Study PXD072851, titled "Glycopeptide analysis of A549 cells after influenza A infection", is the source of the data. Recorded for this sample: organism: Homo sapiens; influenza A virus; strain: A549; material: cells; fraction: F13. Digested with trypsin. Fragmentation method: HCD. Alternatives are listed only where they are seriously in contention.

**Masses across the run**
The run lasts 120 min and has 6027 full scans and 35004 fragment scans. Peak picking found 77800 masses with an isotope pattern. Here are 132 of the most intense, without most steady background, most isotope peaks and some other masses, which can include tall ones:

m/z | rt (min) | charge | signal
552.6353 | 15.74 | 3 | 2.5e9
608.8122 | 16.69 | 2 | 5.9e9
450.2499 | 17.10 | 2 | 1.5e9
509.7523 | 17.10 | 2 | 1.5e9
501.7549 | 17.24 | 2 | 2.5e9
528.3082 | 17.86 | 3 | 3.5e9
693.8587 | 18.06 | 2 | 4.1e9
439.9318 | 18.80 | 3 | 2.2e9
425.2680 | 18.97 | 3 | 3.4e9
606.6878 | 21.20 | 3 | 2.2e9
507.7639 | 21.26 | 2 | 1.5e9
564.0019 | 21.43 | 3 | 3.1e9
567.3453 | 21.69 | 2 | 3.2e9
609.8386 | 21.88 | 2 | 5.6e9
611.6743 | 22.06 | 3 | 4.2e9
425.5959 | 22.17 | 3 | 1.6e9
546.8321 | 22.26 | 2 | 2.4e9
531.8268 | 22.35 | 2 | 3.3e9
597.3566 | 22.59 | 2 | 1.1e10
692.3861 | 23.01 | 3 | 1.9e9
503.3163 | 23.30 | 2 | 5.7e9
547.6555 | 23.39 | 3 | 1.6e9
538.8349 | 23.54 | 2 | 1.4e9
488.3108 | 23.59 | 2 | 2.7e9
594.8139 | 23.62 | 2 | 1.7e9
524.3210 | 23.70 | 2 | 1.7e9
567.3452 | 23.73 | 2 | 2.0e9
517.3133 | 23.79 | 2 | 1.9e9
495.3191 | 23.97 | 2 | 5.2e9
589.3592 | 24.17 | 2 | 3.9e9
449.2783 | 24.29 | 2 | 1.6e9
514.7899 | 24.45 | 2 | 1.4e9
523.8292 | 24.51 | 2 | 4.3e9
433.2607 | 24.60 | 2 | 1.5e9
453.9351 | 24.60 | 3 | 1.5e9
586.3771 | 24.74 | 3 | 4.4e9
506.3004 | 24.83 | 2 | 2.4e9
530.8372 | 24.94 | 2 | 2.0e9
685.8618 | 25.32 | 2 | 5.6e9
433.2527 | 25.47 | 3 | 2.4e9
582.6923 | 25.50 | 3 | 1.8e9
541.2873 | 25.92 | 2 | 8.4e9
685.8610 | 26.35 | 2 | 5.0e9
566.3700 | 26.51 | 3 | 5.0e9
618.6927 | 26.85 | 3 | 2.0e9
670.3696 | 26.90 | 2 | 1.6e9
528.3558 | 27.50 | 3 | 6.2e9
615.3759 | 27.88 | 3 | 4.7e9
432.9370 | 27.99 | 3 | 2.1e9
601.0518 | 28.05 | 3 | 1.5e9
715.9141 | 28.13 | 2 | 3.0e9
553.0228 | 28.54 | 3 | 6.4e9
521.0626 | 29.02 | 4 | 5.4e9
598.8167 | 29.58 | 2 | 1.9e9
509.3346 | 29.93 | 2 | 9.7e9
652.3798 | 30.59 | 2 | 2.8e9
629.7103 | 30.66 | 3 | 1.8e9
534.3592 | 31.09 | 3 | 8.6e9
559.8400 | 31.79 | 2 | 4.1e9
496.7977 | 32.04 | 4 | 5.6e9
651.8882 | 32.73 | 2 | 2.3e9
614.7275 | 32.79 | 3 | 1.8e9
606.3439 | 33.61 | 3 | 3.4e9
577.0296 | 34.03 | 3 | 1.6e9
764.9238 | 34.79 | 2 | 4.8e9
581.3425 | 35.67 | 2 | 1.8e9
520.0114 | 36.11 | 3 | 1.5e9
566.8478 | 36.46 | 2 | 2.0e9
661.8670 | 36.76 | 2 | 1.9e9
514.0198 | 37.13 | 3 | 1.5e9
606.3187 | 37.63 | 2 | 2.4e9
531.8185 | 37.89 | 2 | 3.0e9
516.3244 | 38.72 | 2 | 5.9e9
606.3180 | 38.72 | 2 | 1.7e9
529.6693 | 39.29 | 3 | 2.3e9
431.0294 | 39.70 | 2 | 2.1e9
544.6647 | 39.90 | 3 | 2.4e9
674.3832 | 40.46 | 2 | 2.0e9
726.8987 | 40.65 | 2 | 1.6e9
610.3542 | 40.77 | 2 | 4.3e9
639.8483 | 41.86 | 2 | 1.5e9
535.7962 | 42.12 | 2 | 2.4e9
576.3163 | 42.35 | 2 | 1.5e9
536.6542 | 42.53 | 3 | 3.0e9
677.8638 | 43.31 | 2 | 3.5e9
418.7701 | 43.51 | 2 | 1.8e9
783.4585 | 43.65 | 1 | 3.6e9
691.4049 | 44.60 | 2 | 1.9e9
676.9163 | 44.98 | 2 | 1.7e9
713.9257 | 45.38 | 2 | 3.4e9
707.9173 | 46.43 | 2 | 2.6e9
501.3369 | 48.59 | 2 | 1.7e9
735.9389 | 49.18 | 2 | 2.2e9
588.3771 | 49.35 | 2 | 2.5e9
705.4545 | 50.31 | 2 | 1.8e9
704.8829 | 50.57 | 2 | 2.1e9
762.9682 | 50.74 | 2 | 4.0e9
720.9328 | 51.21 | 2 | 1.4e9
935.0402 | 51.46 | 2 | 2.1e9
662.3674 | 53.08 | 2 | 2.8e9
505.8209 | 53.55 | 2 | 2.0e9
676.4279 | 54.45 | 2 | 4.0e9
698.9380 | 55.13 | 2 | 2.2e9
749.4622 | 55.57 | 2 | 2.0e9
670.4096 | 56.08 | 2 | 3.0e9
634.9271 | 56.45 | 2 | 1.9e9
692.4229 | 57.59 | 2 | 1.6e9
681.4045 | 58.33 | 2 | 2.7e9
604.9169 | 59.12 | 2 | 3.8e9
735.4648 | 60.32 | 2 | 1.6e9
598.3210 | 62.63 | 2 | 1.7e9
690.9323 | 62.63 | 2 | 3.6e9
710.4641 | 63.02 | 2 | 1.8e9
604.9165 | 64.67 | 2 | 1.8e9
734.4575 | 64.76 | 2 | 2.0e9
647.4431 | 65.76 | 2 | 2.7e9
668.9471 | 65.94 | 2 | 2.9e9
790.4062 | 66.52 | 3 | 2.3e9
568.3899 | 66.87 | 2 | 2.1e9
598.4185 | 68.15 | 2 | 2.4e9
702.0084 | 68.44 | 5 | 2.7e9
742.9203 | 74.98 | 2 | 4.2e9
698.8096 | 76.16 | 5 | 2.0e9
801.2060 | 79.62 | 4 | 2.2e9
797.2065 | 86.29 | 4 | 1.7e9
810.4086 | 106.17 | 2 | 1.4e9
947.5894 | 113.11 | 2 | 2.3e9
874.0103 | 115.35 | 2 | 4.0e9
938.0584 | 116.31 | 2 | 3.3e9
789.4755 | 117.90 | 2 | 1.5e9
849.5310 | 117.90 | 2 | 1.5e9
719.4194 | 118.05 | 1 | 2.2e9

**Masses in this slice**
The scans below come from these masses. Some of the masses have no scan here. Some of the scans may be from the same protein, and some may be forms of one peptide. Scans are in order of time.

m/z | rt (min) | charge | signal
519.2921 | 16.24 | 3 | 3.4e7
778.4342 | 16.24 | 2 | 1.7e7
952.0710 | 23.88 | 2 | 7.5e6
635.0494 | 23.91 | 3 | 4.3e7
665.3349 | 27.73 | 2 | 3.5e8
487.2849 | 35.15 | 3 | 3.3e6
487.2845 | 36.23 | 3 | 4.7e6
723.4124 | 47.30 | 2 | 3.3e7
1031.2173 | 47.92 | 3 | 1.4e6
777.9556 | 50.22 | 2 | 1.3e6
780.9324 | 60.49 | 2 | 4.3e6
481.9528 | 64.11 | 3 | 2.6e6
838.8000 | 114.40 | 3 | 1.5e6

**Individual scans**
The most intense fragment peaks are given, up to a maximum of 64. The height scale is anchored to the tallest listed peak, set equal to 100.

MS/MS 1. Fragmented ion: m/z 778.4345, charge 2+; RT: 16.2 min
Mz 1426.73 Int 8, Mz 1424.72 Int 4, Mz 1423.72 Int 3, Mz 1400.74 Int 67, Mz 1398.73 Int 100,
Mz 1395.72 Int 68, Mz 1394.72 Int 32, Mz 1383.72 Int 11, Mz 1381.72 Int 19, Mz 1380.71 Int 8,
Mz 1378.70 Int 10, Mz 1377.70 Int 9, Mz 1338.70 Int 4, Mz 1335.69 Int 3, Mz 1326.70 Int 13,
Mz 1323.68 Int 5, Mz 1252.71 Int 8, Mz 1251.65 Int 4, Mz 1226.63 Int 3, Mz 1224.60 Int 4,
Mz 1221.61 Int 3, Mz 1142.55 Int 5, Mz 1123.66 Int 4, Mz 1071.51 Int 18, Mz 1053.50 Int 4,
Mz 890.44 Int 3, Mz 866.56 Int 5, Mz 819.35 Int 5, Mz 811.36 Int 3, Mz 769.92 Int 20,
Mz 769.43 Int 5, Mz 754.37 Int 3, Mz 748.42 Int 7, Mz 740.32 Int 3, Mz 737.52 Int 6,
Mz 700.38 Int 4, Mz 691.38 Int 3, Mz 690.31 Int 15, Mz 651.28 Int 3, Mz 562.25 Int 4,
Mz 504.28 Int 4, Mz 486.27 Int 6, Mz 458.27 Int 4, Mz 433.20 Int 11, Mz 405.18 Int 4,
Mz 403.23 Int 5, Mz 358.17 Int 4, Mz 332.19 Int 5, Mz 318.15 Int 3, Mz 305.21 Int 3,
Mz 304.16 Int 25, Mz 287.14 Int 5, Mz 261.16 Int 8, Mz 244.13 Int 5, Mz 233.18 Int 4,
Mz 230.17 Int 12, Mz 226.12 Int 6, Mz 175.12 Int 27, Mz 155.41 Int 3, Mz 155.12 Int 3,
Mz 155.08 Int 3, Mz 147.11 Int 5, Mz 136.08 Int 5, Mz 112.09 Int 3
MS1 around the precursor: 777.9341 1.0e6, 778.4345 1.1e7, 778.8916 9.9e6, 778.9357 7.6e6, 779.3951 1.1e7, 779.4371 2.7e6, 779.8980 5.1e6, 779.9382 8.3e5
Proposed peptide: (tmtpro)-K(tmtpro)EQEEER
Confidence in the match: confident
Protein: FAS-associated factor 1 (FAF1, Q9UNN5)
Peak labels: 112.09 imm(R-NH3), 175.12 y1, 287.14 y2-NH3, 304.16 y2, 305.21 intact tag, 433.20 y3, 562.25 y4, 690.31 y5, 691.38 b6^2, 737.52 b1, 769.43 prec-H2O^2, 769.92 prec-NH3^2, 819.35 y6, 866.56 b2, 1123.66 b4, 1252.71 b5

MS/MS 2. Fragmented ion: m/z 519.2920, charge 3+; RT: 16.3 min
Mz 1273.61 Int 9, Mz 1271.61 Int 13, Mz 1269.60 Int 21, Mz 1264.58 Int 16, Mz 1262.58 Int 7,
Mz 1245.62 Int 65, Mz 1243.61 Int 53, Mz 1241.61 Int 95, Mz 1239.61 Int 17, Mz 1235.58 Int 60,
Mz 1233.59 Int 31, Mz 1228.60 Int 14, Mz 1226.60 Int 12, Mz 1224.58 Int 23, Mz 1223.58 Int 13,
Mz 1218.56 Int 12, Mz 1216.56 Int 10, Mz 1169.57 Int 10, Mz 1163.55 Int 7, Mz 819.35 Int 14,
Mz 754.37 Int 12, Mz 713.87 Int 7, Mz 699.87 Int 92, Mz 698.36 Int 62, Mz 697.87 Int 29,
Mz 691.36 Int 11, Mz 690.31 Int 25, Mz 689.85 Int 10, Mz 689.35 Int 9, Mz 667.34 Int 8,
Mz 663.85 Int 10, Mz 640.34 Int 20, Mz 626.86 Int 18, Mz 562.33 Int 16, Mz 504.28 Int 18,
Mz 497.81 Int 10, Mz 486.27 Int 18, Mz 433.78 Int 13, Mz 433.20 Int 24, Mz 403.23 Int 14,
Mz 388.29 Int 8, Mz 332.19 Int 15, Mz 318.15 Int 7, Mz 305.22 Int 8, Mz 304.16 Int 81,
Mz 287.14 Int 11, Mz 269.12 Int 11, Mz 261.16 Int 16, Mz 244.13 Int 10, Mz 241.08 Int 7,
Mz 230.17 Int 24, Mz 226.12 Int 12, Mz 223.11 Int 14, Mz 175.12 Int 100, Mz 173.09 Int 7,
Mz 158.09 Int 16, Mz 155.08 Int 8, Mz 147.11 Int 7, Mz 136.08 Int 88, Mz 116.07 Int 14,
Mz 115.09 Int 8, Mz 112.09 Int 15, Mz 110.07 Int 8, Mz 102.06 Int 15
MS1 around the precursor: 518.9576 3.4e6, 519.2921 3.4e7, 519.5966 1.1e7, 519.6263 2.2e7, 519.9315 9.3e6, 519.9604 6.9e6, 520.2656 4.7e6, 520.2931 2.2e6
Same neutral mass as scan 1, at another charge and at about the same time. Recurring here: that scan's y1, y2, y3, y5 and y6.
Proposed peptide: (tmtpro)-K(tmtpro)EQEEER
Confidence in the match: confident
Protein: FAS-associated factor 1 (FAF1, Q9UNN5)
Peak labels: 102.06 imm(E), 112.09 imm(R-NH3), 158.09 y1-NH3, 175.12 y1, 287.14 y2-NH3, 304.16 y2, 305.22 intact tag, 433.20 y3, 433.78 b2^2, 497.81 b3^2, 562.33 b4^2, 626.86 b5^2, 690.31 y5, 819.35 y6

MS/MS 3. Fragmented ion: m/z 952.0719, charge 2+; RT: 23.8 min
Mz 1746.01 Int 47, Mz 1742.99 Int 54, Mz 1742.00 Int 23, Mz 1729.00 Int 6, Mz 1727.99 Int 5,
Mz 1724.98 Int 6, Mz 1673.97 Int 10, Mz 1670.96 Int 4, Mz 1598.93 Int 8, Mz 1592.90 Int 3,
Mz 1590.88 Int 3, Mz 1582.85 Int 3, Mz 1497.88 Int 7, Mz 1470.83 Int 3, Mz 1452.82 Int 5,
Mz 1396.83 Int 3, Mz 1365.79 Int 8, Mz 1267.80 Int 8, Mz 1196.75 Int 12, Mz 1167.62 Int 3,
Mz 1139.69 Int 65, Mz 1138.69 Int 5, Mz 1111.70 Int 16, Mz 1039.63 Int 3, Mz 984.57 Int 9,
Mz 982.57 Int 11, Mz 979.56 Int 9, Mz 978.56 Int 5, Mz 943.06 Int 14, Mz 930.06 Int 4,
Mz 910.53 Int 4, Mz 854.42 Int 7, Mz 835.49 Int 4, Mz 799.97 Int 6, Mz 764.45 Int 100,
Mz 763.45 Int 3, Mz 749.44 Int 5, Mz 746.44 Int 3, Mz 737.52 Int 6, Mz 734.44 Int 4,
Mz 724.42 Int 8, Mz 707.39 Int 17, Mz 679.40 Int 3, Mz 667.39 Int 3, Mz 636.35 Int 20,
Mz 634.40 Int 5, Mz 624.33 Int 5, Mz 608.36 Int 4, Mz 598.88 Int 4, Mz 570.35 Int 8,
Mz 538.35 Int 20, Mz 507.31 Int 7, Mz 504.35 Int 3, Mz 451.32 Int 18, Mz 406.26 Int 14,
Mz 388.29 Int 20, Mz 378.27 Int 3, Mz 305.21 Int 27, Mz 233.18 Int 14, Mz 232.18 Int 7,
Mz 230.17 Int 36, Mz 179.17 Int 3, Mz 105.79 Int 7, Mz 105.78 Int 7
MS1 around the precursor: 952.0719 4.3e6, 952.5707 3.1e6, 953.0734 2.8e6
Proposed peptide: (tmtpro)-TTEAK(tmtpro)PESK(tmtpro)
Confidence in the match: confident
Protein: E3 ubiquitin-protein ligase UBR5 (UBR5, O95071)
Peak labels: 305.21 intact tag, 378.27 a1, 406.26 b1, 451.32 y1, 504.35 internal AK(tmtpro), 507.31 b2, 538.35 y2, 570.35 b5^2, 598.88 y5^2, 608.36 a3, 634.40 y6^2, 636.35 b3, 667.39 y3, 679.40 a4, 707.39 b4, 734.44 internal TEAK(tmtpro), 746.44 y4-H2O, 749.44 y8^2, 764.45 y4, 943.06 prec-H2O^2, 1111.70 a5, 1139.69 b5, 1196.75 y5, 1267.80 y6, 1365.79 b7, 1396.83 y7, 1452.82 b8, 1497.88 y8

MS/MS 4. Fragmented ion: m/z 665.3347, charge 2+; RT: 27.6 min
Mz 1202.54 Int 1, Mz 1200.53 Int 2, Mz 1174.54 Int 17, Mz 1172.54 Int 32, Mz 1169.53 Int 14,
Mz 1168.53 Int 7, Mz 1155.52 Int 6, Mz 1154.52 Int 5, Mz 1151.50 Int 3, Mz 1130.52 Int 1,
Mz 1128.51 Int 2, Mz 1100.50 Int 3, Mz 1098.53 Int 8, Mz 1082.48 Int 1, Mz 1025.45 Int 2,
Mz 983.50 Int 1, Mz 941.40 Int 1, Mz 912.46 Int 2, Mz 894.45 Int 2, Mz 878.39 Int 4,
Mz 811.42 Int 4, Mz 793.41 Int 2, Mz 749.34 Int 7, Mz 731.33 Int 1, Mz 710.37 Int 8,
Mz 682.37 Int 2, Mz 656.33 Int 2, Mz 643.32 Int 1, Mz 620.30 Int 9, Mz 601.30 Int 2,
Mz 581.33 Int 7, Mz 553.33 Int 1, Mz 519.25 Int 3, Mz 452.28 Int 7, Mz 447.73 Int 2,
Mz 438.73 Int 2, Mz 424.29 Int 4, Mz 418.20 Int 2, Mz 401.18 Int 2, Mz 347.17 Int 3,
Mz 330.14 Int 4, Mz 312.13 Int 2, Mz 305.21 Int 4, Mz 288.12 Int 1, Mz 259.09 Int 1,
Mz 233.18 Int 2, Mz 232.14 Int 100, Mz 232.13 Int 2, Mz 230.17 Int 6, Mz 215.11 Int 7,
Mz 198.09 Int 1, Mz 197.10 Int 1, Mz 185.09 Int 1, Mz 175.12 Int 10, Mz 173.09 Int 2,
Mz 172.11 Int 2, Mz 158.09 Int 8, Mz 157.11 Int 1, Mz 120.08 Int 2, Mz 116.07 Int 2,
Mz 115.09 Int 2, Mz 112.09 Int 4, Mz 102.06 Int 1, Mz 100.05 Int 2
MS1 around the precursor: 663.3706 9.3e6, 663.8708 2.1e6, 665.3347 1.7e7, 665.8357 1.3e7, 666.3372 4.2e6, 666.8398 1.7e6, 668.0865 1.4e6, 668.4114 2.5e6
Proposed peptide: (tmtpro)-FEETTADGR
Confidence in the match: confident
Protein: Fatty acid-binding protein 5 (FABP5, Q01469)
Peak labels: 102.06 imm(E), 112.09 imm(R-NH3), 120.08 imm(F), 157.11 y1-H2O, 158.09 y1-NH3, 173.09 internal TA, 175.12 y1, 215.11 y2-NH3, 232.14 y2, 259.09 internal EE, 288.12 internal TAD, 305.21 intact tag, 330.14 y3-NH3, 347.17 y3, 401.18 y4-NH3, 418.20 y4, 424.29 a1, 452.28 b1, 519.25 y5, 553.33 a2, 581.33 b2, 620.30 y6, 656.33 prec-H2O^2, 682.37 a3, 710.37 b3, 731.33 y7-H2O, 749.34 y7, 793.41 b4-H2O, 811.42 b4, 878.39 y8, 894.45 b5-H2O, 912.46 b5, 983.50 b6, 1098.53 b7

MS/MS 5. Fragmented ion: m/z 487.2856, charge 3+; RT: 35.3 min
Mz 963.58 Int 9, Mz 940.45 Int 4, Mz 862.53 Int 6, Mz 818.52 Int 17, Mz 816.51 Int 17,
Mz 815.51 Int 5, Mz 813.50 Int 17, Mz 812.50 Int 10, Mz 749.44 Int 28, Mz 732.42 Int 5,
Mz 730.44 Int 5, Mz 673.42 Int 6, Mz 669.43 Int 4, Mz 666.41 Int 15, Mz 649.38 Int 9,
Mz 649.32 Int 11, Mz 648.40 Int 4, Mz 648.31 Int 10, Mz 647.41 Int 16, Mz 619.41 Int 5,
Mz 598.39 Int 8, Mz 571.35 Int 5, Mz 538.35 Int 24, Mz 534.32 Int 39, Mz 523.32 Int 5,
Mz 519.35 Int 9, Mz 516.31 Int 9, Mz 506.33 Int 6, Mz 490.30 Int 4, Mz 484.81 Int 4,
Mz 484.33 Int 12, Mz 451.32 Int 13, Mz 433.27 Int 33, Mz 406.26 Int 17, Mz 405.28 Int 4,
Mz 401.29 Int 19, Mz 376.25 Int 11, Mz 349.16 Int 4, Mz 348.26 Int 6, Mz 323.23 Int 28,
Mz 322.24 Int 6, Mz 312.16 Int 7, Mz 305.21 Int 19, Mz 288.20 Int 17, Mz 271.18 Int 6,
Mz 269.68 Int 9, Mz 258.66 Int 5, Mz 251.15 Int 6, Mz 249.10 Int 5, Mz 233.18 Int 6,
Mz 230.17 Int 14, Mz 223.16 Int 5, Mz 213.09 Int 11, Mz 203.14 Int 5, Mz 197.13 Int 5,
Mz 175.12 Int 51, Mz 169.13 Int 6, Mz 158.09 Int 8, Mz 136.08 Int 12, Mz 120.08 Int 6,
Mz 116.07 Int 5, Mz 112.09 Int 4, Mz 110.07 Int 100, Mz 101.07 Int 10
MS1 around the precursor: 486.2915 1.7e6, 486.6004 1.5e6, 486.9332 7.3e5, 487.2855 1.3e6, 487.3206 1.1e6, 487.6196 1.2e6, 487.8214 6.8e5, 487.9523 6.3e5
Proposed peptide: (tmtpro)-QTLM(ox)QHILR
Confidence in the match: confident
Protein: E3 ubiquitin-protein ligase UBR5 (UBR5, O95071)
Peak labels: 101.07 imm(Q), 110.07 imm(H), 112.09 imm(R-NH3), 158.09 y1-NH3, 175.12 y1, 223.16 internal HI-CO, 251.15 internal HI, 269.68 y4^2, 271.18 y2-NH3, 288.20 y2, 305.21 intact tag, 401.29 y3, 405.28 a1, 433.27 b1, 506.33 a2, 516.31 b2-H2O, 534.32 b2, 538.35 y4, 619.41 a3, 647.41 b3, 649.38 y5-NH3, 666.41 y5, 730.44 b4-CH4SO, 749.44 y6-CH4SO, 862.53 y7-CH4SO, 963.58 y8-CH4SO

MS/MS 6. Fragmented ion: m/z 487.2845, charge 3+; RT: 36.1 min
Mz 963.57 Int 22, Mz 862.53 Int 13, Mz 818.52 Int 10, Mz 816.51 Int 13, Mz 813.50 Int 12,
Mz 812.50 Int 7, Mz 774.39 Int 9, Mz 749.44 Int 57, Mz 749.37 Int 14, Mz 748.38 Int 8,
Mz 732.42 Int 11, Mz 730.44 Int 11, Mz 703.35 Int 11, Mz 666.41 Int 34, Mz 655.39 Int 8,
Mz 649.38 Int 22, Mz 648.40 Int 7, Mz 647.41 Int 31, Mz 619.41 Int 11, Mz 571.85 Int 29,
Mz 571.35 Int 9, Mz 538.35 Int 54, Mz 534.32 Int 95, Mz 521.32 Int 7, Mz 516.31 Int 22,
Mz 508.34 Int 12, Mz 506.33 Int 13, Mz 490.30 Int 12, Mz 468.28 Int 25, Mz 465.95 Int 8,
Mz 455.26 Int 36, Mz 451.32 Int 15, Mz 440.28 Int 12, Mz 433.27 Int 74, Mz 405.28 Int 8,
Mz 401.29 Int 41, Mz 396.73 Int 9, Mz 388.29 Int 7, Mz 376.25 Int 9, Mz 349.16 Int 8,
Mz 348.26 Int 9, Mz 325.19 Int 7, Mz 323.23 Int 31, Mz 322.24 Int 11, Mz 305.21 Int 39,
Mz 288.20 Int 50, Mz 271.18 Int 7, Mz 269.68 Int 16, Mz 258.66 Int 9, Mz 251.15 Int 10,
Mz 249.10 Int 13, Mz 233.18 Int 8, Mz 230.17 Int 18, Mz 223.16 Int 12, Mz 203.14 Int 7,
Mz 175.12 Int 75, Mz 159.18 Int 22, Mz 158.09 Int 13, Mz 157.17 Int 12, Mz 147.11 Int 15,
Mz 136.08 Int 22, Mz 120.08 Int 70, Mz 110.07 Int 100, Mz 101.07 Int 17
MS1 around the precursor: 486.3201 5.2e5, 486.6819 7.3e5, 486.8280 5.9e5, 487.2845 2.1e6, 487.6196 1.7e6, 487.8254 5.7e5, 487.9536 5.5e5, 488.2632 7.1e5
Same precursor as scan 5. Recurring here: that scan's b2, b3, y1, y2, y3, y4, y4^2 and y5.
Proposed peptide: (tmtpro)-QTLM(ox)QHILR
Confidence in the match: confident
Protein: E3 ubiquitin-protein ligase UBR5 (UBR5, O95071)
Peak labels: 101.07 imm(Q), 110.07 imm(H), 158.09 y1-NH3, 175.12 y1, 223.16 internal HI-CO, 251.15 internal HI, 269.68 y4^2, 271.18 y2-NH3, 288.20 y2, 305.21 intact tag, 325.19 y5-NH3^2, 401.29 y3, 405.28 a1, 433.27 b1, 465.95 prec-CH4SO^3, 506.33 a2, 516.31 b2-H2O, 521.32 y4-NH3, 534.32 b2, 538.35 y4, 619.41 a3, 647.41 b3, 649.38 y5-NH3, 666.41 y5, 730.44 b4-CH4SO, 749.44 y6-CH4SO, 862.53 y7-CH4SO, 963.57 y8-CH4SO

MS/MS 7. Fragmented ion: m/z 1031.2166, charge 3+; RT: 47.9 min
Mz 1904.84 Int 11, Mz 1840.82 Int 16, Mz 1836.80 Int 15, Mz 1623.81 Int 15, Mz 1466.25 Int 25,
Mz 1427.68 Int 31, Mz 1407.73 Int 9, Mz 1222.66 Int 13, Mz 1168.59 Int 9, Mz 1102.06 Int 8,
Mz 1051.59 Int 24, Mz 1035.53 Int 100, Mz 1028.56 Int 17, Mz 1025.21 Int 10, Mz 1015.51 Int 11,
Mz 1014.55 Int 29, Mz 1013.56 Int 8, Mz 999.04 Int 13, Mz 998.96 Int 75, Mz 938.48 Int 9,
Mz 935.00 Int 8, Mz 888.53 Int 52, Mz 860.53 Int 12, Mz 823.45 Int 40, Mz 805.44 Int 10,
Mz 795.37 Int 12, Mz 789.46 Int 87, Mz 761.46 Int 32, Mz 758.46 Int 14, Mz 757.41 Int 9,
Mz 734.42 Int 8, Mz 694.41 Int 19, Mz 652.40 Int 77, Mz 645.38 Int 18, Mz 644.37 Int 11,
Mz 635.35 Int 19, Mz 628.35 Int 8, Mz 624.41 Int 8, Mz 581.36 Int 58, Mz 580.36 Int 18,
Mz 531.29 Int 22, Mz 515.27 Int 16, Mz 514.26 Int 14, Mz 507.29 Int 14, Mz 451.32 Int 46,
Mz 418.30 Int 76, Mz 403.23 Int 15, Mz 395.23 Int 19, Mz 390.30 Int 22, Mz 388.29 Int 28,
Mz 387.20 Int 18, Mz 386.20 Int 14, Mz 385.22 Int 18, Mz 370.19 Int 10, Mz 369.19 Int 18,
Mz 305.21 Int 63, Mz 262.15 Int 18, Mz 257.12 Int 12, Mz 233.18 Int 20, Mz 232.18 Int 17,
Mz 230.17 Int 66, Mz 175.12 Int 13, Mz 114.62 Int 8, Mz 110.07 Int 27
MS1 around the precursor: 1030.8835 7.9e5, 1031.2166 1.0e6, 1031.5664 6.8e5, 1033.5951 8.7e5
Proposed peptide: (tmtpro)-LYAHVYGNGQSEK(tmtpro)PDENEK(tmtpro) isolated at M+1
Confidence in the match: confident
Protein: Tetratricopeptide repeat protein 27 (TTC27, Q6P3X3)
Peak labels: 110.07 imm(H), 305.21 intact tag, 390.30 a1, 395.23 b4^2, 418.30 b1, 451.32 y1, 580.36 y2, 581.36 b2, 624.41 a3, 652.40 b3, 694.41 y3, 734.42 y7^2, 761.46 a4, 789.46 b4, 805.44 y4-H2O, 823.45 y4, 860.53 a5, 888.53 b5, 935.00 y11^2, 938.48 y5, 1025.21 prec-NH3^3, 1028.56 b13^2, 1035.53 y6, 1051.59 b6, 1102.06 y14^2, 1222.66 b8, 1407.73 b10, 1623.81 b12

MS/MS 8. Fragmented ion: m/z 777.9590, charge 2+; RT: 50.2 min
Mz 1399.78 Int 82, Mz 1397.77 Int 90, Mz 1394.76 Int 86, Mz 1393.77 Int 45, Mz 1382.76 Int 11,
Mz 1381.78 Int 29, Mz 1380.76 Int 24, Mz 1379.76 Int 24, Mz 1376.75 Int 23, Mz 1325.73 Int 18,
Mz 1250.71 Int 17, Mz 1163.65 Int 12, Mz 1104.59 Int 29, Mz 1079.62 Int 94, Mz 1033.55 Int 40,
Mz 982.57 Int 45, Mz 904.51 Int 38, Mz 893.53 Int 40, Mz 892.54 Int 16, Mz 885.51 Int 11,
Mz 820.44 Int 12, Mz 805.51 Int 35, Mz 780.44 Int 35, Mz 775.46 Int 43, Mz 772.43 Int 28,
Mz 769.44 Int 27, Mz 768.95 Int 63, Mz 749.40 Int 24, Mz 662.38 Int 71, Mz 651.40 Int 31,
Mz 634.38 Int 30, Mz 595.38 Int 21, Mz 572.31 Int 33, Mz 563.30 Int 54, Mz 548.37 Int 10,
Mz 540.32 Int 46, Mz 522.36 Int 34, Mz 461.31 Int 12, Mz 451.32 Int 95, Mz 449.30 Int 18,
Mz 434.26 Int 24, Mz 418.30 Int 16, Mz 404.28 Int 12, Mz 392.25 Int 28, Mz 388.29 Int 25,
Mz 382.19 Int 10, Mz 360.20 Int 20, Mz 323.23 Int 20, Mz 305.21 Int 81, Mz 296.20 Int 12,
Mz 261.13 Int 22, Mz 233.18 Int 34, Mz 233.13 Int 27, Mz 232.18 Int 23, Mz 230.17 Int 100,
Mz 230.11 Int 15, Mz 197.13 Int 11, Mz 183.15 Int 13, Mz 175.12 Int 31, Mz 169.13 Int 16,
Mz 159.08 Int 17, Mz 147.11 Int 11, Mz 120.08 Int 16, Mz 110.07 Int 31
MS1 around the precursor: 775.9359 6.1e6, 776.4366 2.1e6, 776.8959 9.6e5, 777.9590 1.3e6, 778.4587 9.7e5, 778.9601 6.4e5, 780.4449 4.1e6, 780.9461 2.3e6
Proposed peptide: (tmtpro)-SGNVLEEAK(tmtpro)
Confidence in the match: probable
Protein: Tonsoku-like protein (TONSL, Q96HA7)
Peak labels: 305.21 intact tag, 392.25 b1, 451.32 y1, 522.36 y2, 634.38 a4, 651.40 y3, 662.38 b4, 768.95 prec-H2O^2, 769.44 prec-NH3^2, 775.46 b5, 780.44 y4, 893.53 y5, 904.51 b6, 1033.55 b7, 1104.59 b8, 1163.65 y8
Probably mixed in: (tmtpro)-EEVSPLGSK(tmtpro) (2+), giving 563.30 b2, 595.38 y3, 749.40 b4, 805.51 y5, 892.54 y6

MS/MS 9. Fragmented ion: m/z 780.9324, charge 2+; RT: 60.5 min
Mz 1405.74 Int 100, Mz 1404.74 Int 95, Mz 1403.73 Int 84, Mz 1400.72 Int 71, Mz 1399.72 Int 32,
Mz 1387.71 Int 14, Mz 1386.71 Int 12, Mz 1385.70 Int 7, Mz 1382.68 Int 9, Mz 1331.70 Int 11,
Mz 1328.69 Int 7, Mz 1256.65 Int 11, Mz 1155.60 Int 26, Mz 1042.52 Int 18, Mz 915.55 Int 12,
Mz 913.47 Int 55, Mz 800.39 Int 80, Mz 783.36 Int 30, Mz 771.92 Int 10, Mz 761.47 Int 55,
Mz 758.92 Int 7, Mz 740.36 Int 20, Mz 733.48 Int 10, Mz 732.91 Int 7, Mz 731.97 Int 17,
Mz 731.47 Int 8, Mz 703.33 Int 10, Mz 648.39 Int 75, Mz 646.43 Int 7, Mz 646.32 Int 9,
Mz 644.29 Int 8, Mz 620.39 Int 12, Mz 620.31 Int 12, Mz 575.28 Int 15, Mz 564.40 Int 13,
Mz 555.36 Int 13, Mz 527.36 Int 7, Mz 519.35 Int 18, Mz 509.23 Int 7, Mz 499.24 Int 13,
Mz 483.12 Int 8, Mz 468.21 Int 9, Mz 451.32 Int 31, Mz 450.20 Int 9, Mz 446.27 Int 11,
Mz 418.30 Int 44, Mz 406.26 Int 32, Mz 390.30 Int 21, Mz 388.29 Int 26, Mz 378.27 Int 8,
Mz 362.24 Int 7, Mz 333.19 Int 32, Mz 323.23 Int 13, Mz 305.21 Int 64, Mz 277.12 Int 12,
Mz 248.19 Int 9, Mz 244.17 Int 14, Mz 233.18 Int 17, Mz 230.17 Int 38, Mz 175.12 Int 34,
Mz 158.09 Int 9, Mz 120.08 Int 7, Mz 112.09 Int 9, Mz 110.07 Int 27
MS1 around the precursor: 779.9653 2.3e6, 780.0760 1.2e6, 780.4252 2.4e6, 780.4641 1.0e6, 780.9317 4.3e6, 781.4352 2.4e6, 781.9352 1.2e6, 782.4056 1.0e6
Proposed peptide: (tmtpro)-TLELPGPSETGR
Confidence in the match: confident
Protein: Zinc finger and BTB domain-containing protein 44 (ZBTB44, Q8NCP5)
Peak labels: 112.09 imm(R-NH3), 158.09 y1-NH3, 175.12 y1, 305.21 intact tag, 333.19 y3, 378.27 a1, 406.26 b1, 468.21 internal PGPSE, 519.35 b2, 620.39 a3, 646.32 y6, 648.39 b3, 703.33 y7, 733.48 a4, 761.47 b4, 783.36 y8-NH3, 800.39 y8, 913.47 y9, 915.55 b6, 1042.52 y10, 1155.60 y11

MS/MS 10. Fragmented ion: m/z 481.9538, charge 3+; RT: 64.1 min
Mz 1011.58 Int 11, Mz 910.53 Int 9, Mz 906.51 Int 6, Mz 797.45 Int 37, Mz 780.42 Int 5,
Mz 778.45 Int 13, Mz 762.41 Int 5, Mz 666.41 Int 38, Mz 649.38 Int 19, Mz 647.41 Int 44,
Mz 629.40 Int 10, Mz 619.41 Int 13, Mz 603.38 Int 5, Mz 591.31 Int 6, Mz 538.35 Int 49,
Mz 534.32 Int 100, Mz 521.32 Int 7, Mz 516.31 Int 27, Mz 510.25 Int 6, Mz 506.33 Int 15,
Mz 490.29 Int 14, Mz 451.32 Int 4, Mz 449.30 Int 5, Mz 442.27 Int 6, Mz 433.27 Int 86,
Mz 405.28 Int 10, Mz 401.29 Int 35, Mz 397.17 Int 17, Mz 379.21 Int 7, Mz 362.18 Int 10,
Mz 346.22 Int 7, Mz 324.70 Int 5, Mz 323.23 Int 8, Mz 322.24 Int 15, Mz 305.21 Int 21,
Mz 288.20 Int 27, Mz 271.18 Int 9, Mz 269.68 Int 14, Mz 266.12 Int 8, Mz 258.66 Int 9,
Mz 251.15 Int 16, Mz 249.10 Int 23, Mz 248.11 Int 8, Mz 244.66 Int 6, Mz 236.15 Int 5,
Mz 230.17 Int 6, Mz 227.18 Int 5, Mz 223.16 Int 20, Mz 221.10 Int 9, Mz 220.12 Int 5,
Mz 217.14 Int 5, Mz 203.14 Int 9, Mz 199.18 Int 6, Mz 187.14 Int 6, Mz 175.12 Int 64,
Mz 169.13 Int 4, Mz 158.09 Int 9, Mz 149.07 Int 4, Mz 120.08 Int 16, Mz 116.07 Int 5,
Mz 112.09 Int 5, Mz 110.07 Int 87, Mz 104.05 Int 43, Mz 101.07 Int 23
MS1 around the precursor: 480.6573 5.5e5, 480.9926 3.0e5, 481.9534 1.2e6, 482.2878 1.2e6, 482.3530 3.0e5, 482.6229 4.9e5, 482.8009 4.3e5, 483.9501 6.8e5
Relative to scan 6, the neutral mass is about 15.99 Da lighter. Shared peaks include scan 6's b2, b3, y1, y2, y3, y4, y4^2 and y5.
Proposed peptide: (tmtpro)-QTLMQHILR
Confidence in the match: confident
Protein: E3 ubiquitin-protein ligase UBR5 (UBR5, O95071)
Peak labels: 101.07 imm(Q), 104.05 imm(M), 110.07 imm(H), 112.09 imm(R-NH3), 158.09 y1-NH3, 175.12 y1, 199.18 internal IL-CO, 223.16 internal HI-CO, 227.18 internal IL, 251.15 internal HI, 266.12 internal QH, 269.68 y4^2, 271.18 y2-NH3, 288.20 y2, 305.21 intact tag, 379.21 internal QHI, 397.17 internal MQH, 401.29 y3, 405.28 a1, 433.27 b1, 506.33 a2, 510.25 internal LMQH, 516.31 b2-H2O, 521.32 y4-NH3, 534.32 b2, 538.35 y4, 619.41 a3, 629.40 b3-H2O, 647.41 b3, 649.38 y5-NH3, 666.41 y5, 778.45 b4, 780.42 y6-NH3, 797.45 y6, 906.51 b5, 910.53 y7, 1011.58 y8

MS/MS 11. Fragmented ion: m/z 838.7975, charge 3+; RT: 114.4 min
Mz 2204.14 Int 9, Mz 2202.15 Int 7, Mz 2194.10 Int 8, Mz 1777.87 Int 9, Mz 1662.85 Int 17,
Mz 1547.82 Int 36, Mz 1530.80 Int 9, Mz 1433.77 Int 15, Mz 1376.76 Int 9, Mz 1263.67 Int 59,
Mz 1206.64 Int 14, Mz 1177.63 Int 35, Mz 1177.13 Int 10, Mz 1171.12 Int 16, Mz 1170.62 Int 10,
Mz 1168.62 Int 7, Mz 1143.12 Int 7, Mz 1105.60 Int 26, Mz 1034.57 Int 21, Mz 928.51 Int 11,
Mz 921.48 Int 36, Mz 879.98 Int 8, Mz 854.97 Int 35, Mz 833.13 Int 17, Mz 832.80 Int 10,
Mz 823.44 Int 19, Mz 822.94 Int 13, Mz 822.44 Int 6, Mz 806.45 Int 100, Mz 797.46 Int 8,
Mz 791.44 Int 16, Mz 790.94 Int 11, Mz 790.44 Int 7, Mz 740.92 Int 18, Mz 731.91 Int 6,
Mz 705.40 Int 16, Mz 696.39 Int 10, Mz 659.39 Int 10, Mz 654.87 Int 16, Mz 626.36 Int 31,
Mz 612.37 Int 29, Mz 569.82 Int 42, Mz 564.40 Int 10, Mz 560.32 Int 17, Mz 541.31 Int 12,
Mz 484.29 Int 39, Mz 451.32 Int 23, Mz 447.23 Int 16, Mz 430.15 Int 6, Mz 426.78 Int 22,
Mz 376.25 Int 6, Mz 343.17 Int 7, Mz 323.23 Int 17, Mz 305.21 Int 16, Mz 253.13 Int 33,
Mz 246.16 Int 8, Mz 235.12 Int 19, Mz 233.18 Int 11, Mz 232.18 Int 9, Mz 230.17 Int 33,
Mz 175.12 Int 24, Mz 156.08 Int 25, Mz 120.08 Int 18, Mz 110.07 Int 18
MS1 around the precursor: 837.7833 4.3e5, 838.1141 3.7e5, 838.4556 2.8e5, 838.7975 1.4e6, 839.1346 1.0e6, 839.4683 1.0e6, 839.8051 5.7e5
Proposed peptide: (tmtpro)-K(tmtpro)DDNGIGTAIDFVLSNAR
Confidence in the match: confident
Protein: Mitochondrial dynamics protein MIEF1 (MIEF1, Q9NQG6)
Peak labels: 120.08 imm(F), 175.12 y1, 246.16 y2, 305.21 intact tag, 343.17 y3-NH3, 426.78 b2^2, 447.23 y4, 484.29 b3^2, 541.31 b4^2, 560.32 y5, 569.82 b5^2, 626.36 b6^2, 654.87 b7^2, 659.39 y6, 705.40 b8^2, 731.91 b9-H2O^2, 740.92 b9^2, 797.46 b10^2, 806.45 y7, 832.80 prec-H2O^3, 833.13 prec-NH3^3, 854.97 b11^2, 921.48 y8, 928.51 b12^2, 1034.57 y9, 1105.60 y10, 1206.64 y11, 1263.67 y12, 1376.76 y13, 1433.77 y14, 1530.80 y15-NH3, 1547.82 y15, 1662.85 y16, 1777.87 y17

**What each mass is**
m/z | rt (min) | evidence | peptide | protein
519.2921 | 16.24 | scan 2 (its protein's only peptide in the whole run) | (tmtpro)-K(tmtpro)EQEEER | FAF1 (rests on one peptide)
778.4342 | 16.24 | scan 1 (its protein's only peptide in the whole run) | (tmtpro)-K(tmtpro)EQEEER | FAF1 (rests on one peptide)
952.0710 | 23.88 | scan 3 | (tmtpro)-TTEAK(tmtpro)PESK(tmtpro) | UBR5
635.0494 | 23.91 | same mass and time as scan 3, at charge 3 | (tmtpro)-TTEAK(tmtpro)PESK(tmtpro) | UBR5
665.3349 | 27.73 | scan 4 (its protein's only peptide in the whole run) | (tmtpro)-FEETTADGR | FABP5 (rests on one peptide)
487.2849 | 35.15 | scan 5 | (tmtpro)-QTLM(ox)QHILR | UBR5
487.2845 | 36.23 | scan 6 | (tmtpro)-QTLM(ox)QHILR | UBR5
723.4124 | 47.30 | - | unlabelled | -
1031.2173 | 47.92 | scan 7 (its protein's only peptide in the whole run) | (tmtpro)-LYAHVYGNGQSEK(tmtpro)PDENEK(tmtpro) isolated at M+1 | TTC27 (rests on one peptide)
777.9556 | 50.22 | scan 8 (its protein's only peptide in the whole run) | (tmtpro)-SGNVLEEAK(tmtpro) | TONSL (rests on one peptide)
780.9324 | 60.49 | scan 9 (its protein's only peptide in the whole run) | (tmtpro)-TLELPGPSETGR | ZBTB44 (rests on one peptide)
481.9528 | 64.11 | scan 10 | (tmtpro)-QTLMQHILR | UBR5
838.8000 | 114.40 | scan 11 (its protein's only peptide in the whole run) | (tmtpro)-K(tmtpro)DDNGIGTAIDFVLSNAR | MIEF1 (rests on one peptide)

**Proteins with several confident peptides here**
- Scans 3, 5, 6 and 10: 2 peptides of E3 ubiquitin-protein ligase UBR5 (UBR5, O95071). These scans cover residues 591-599 and 874-882 of its 2799 residues.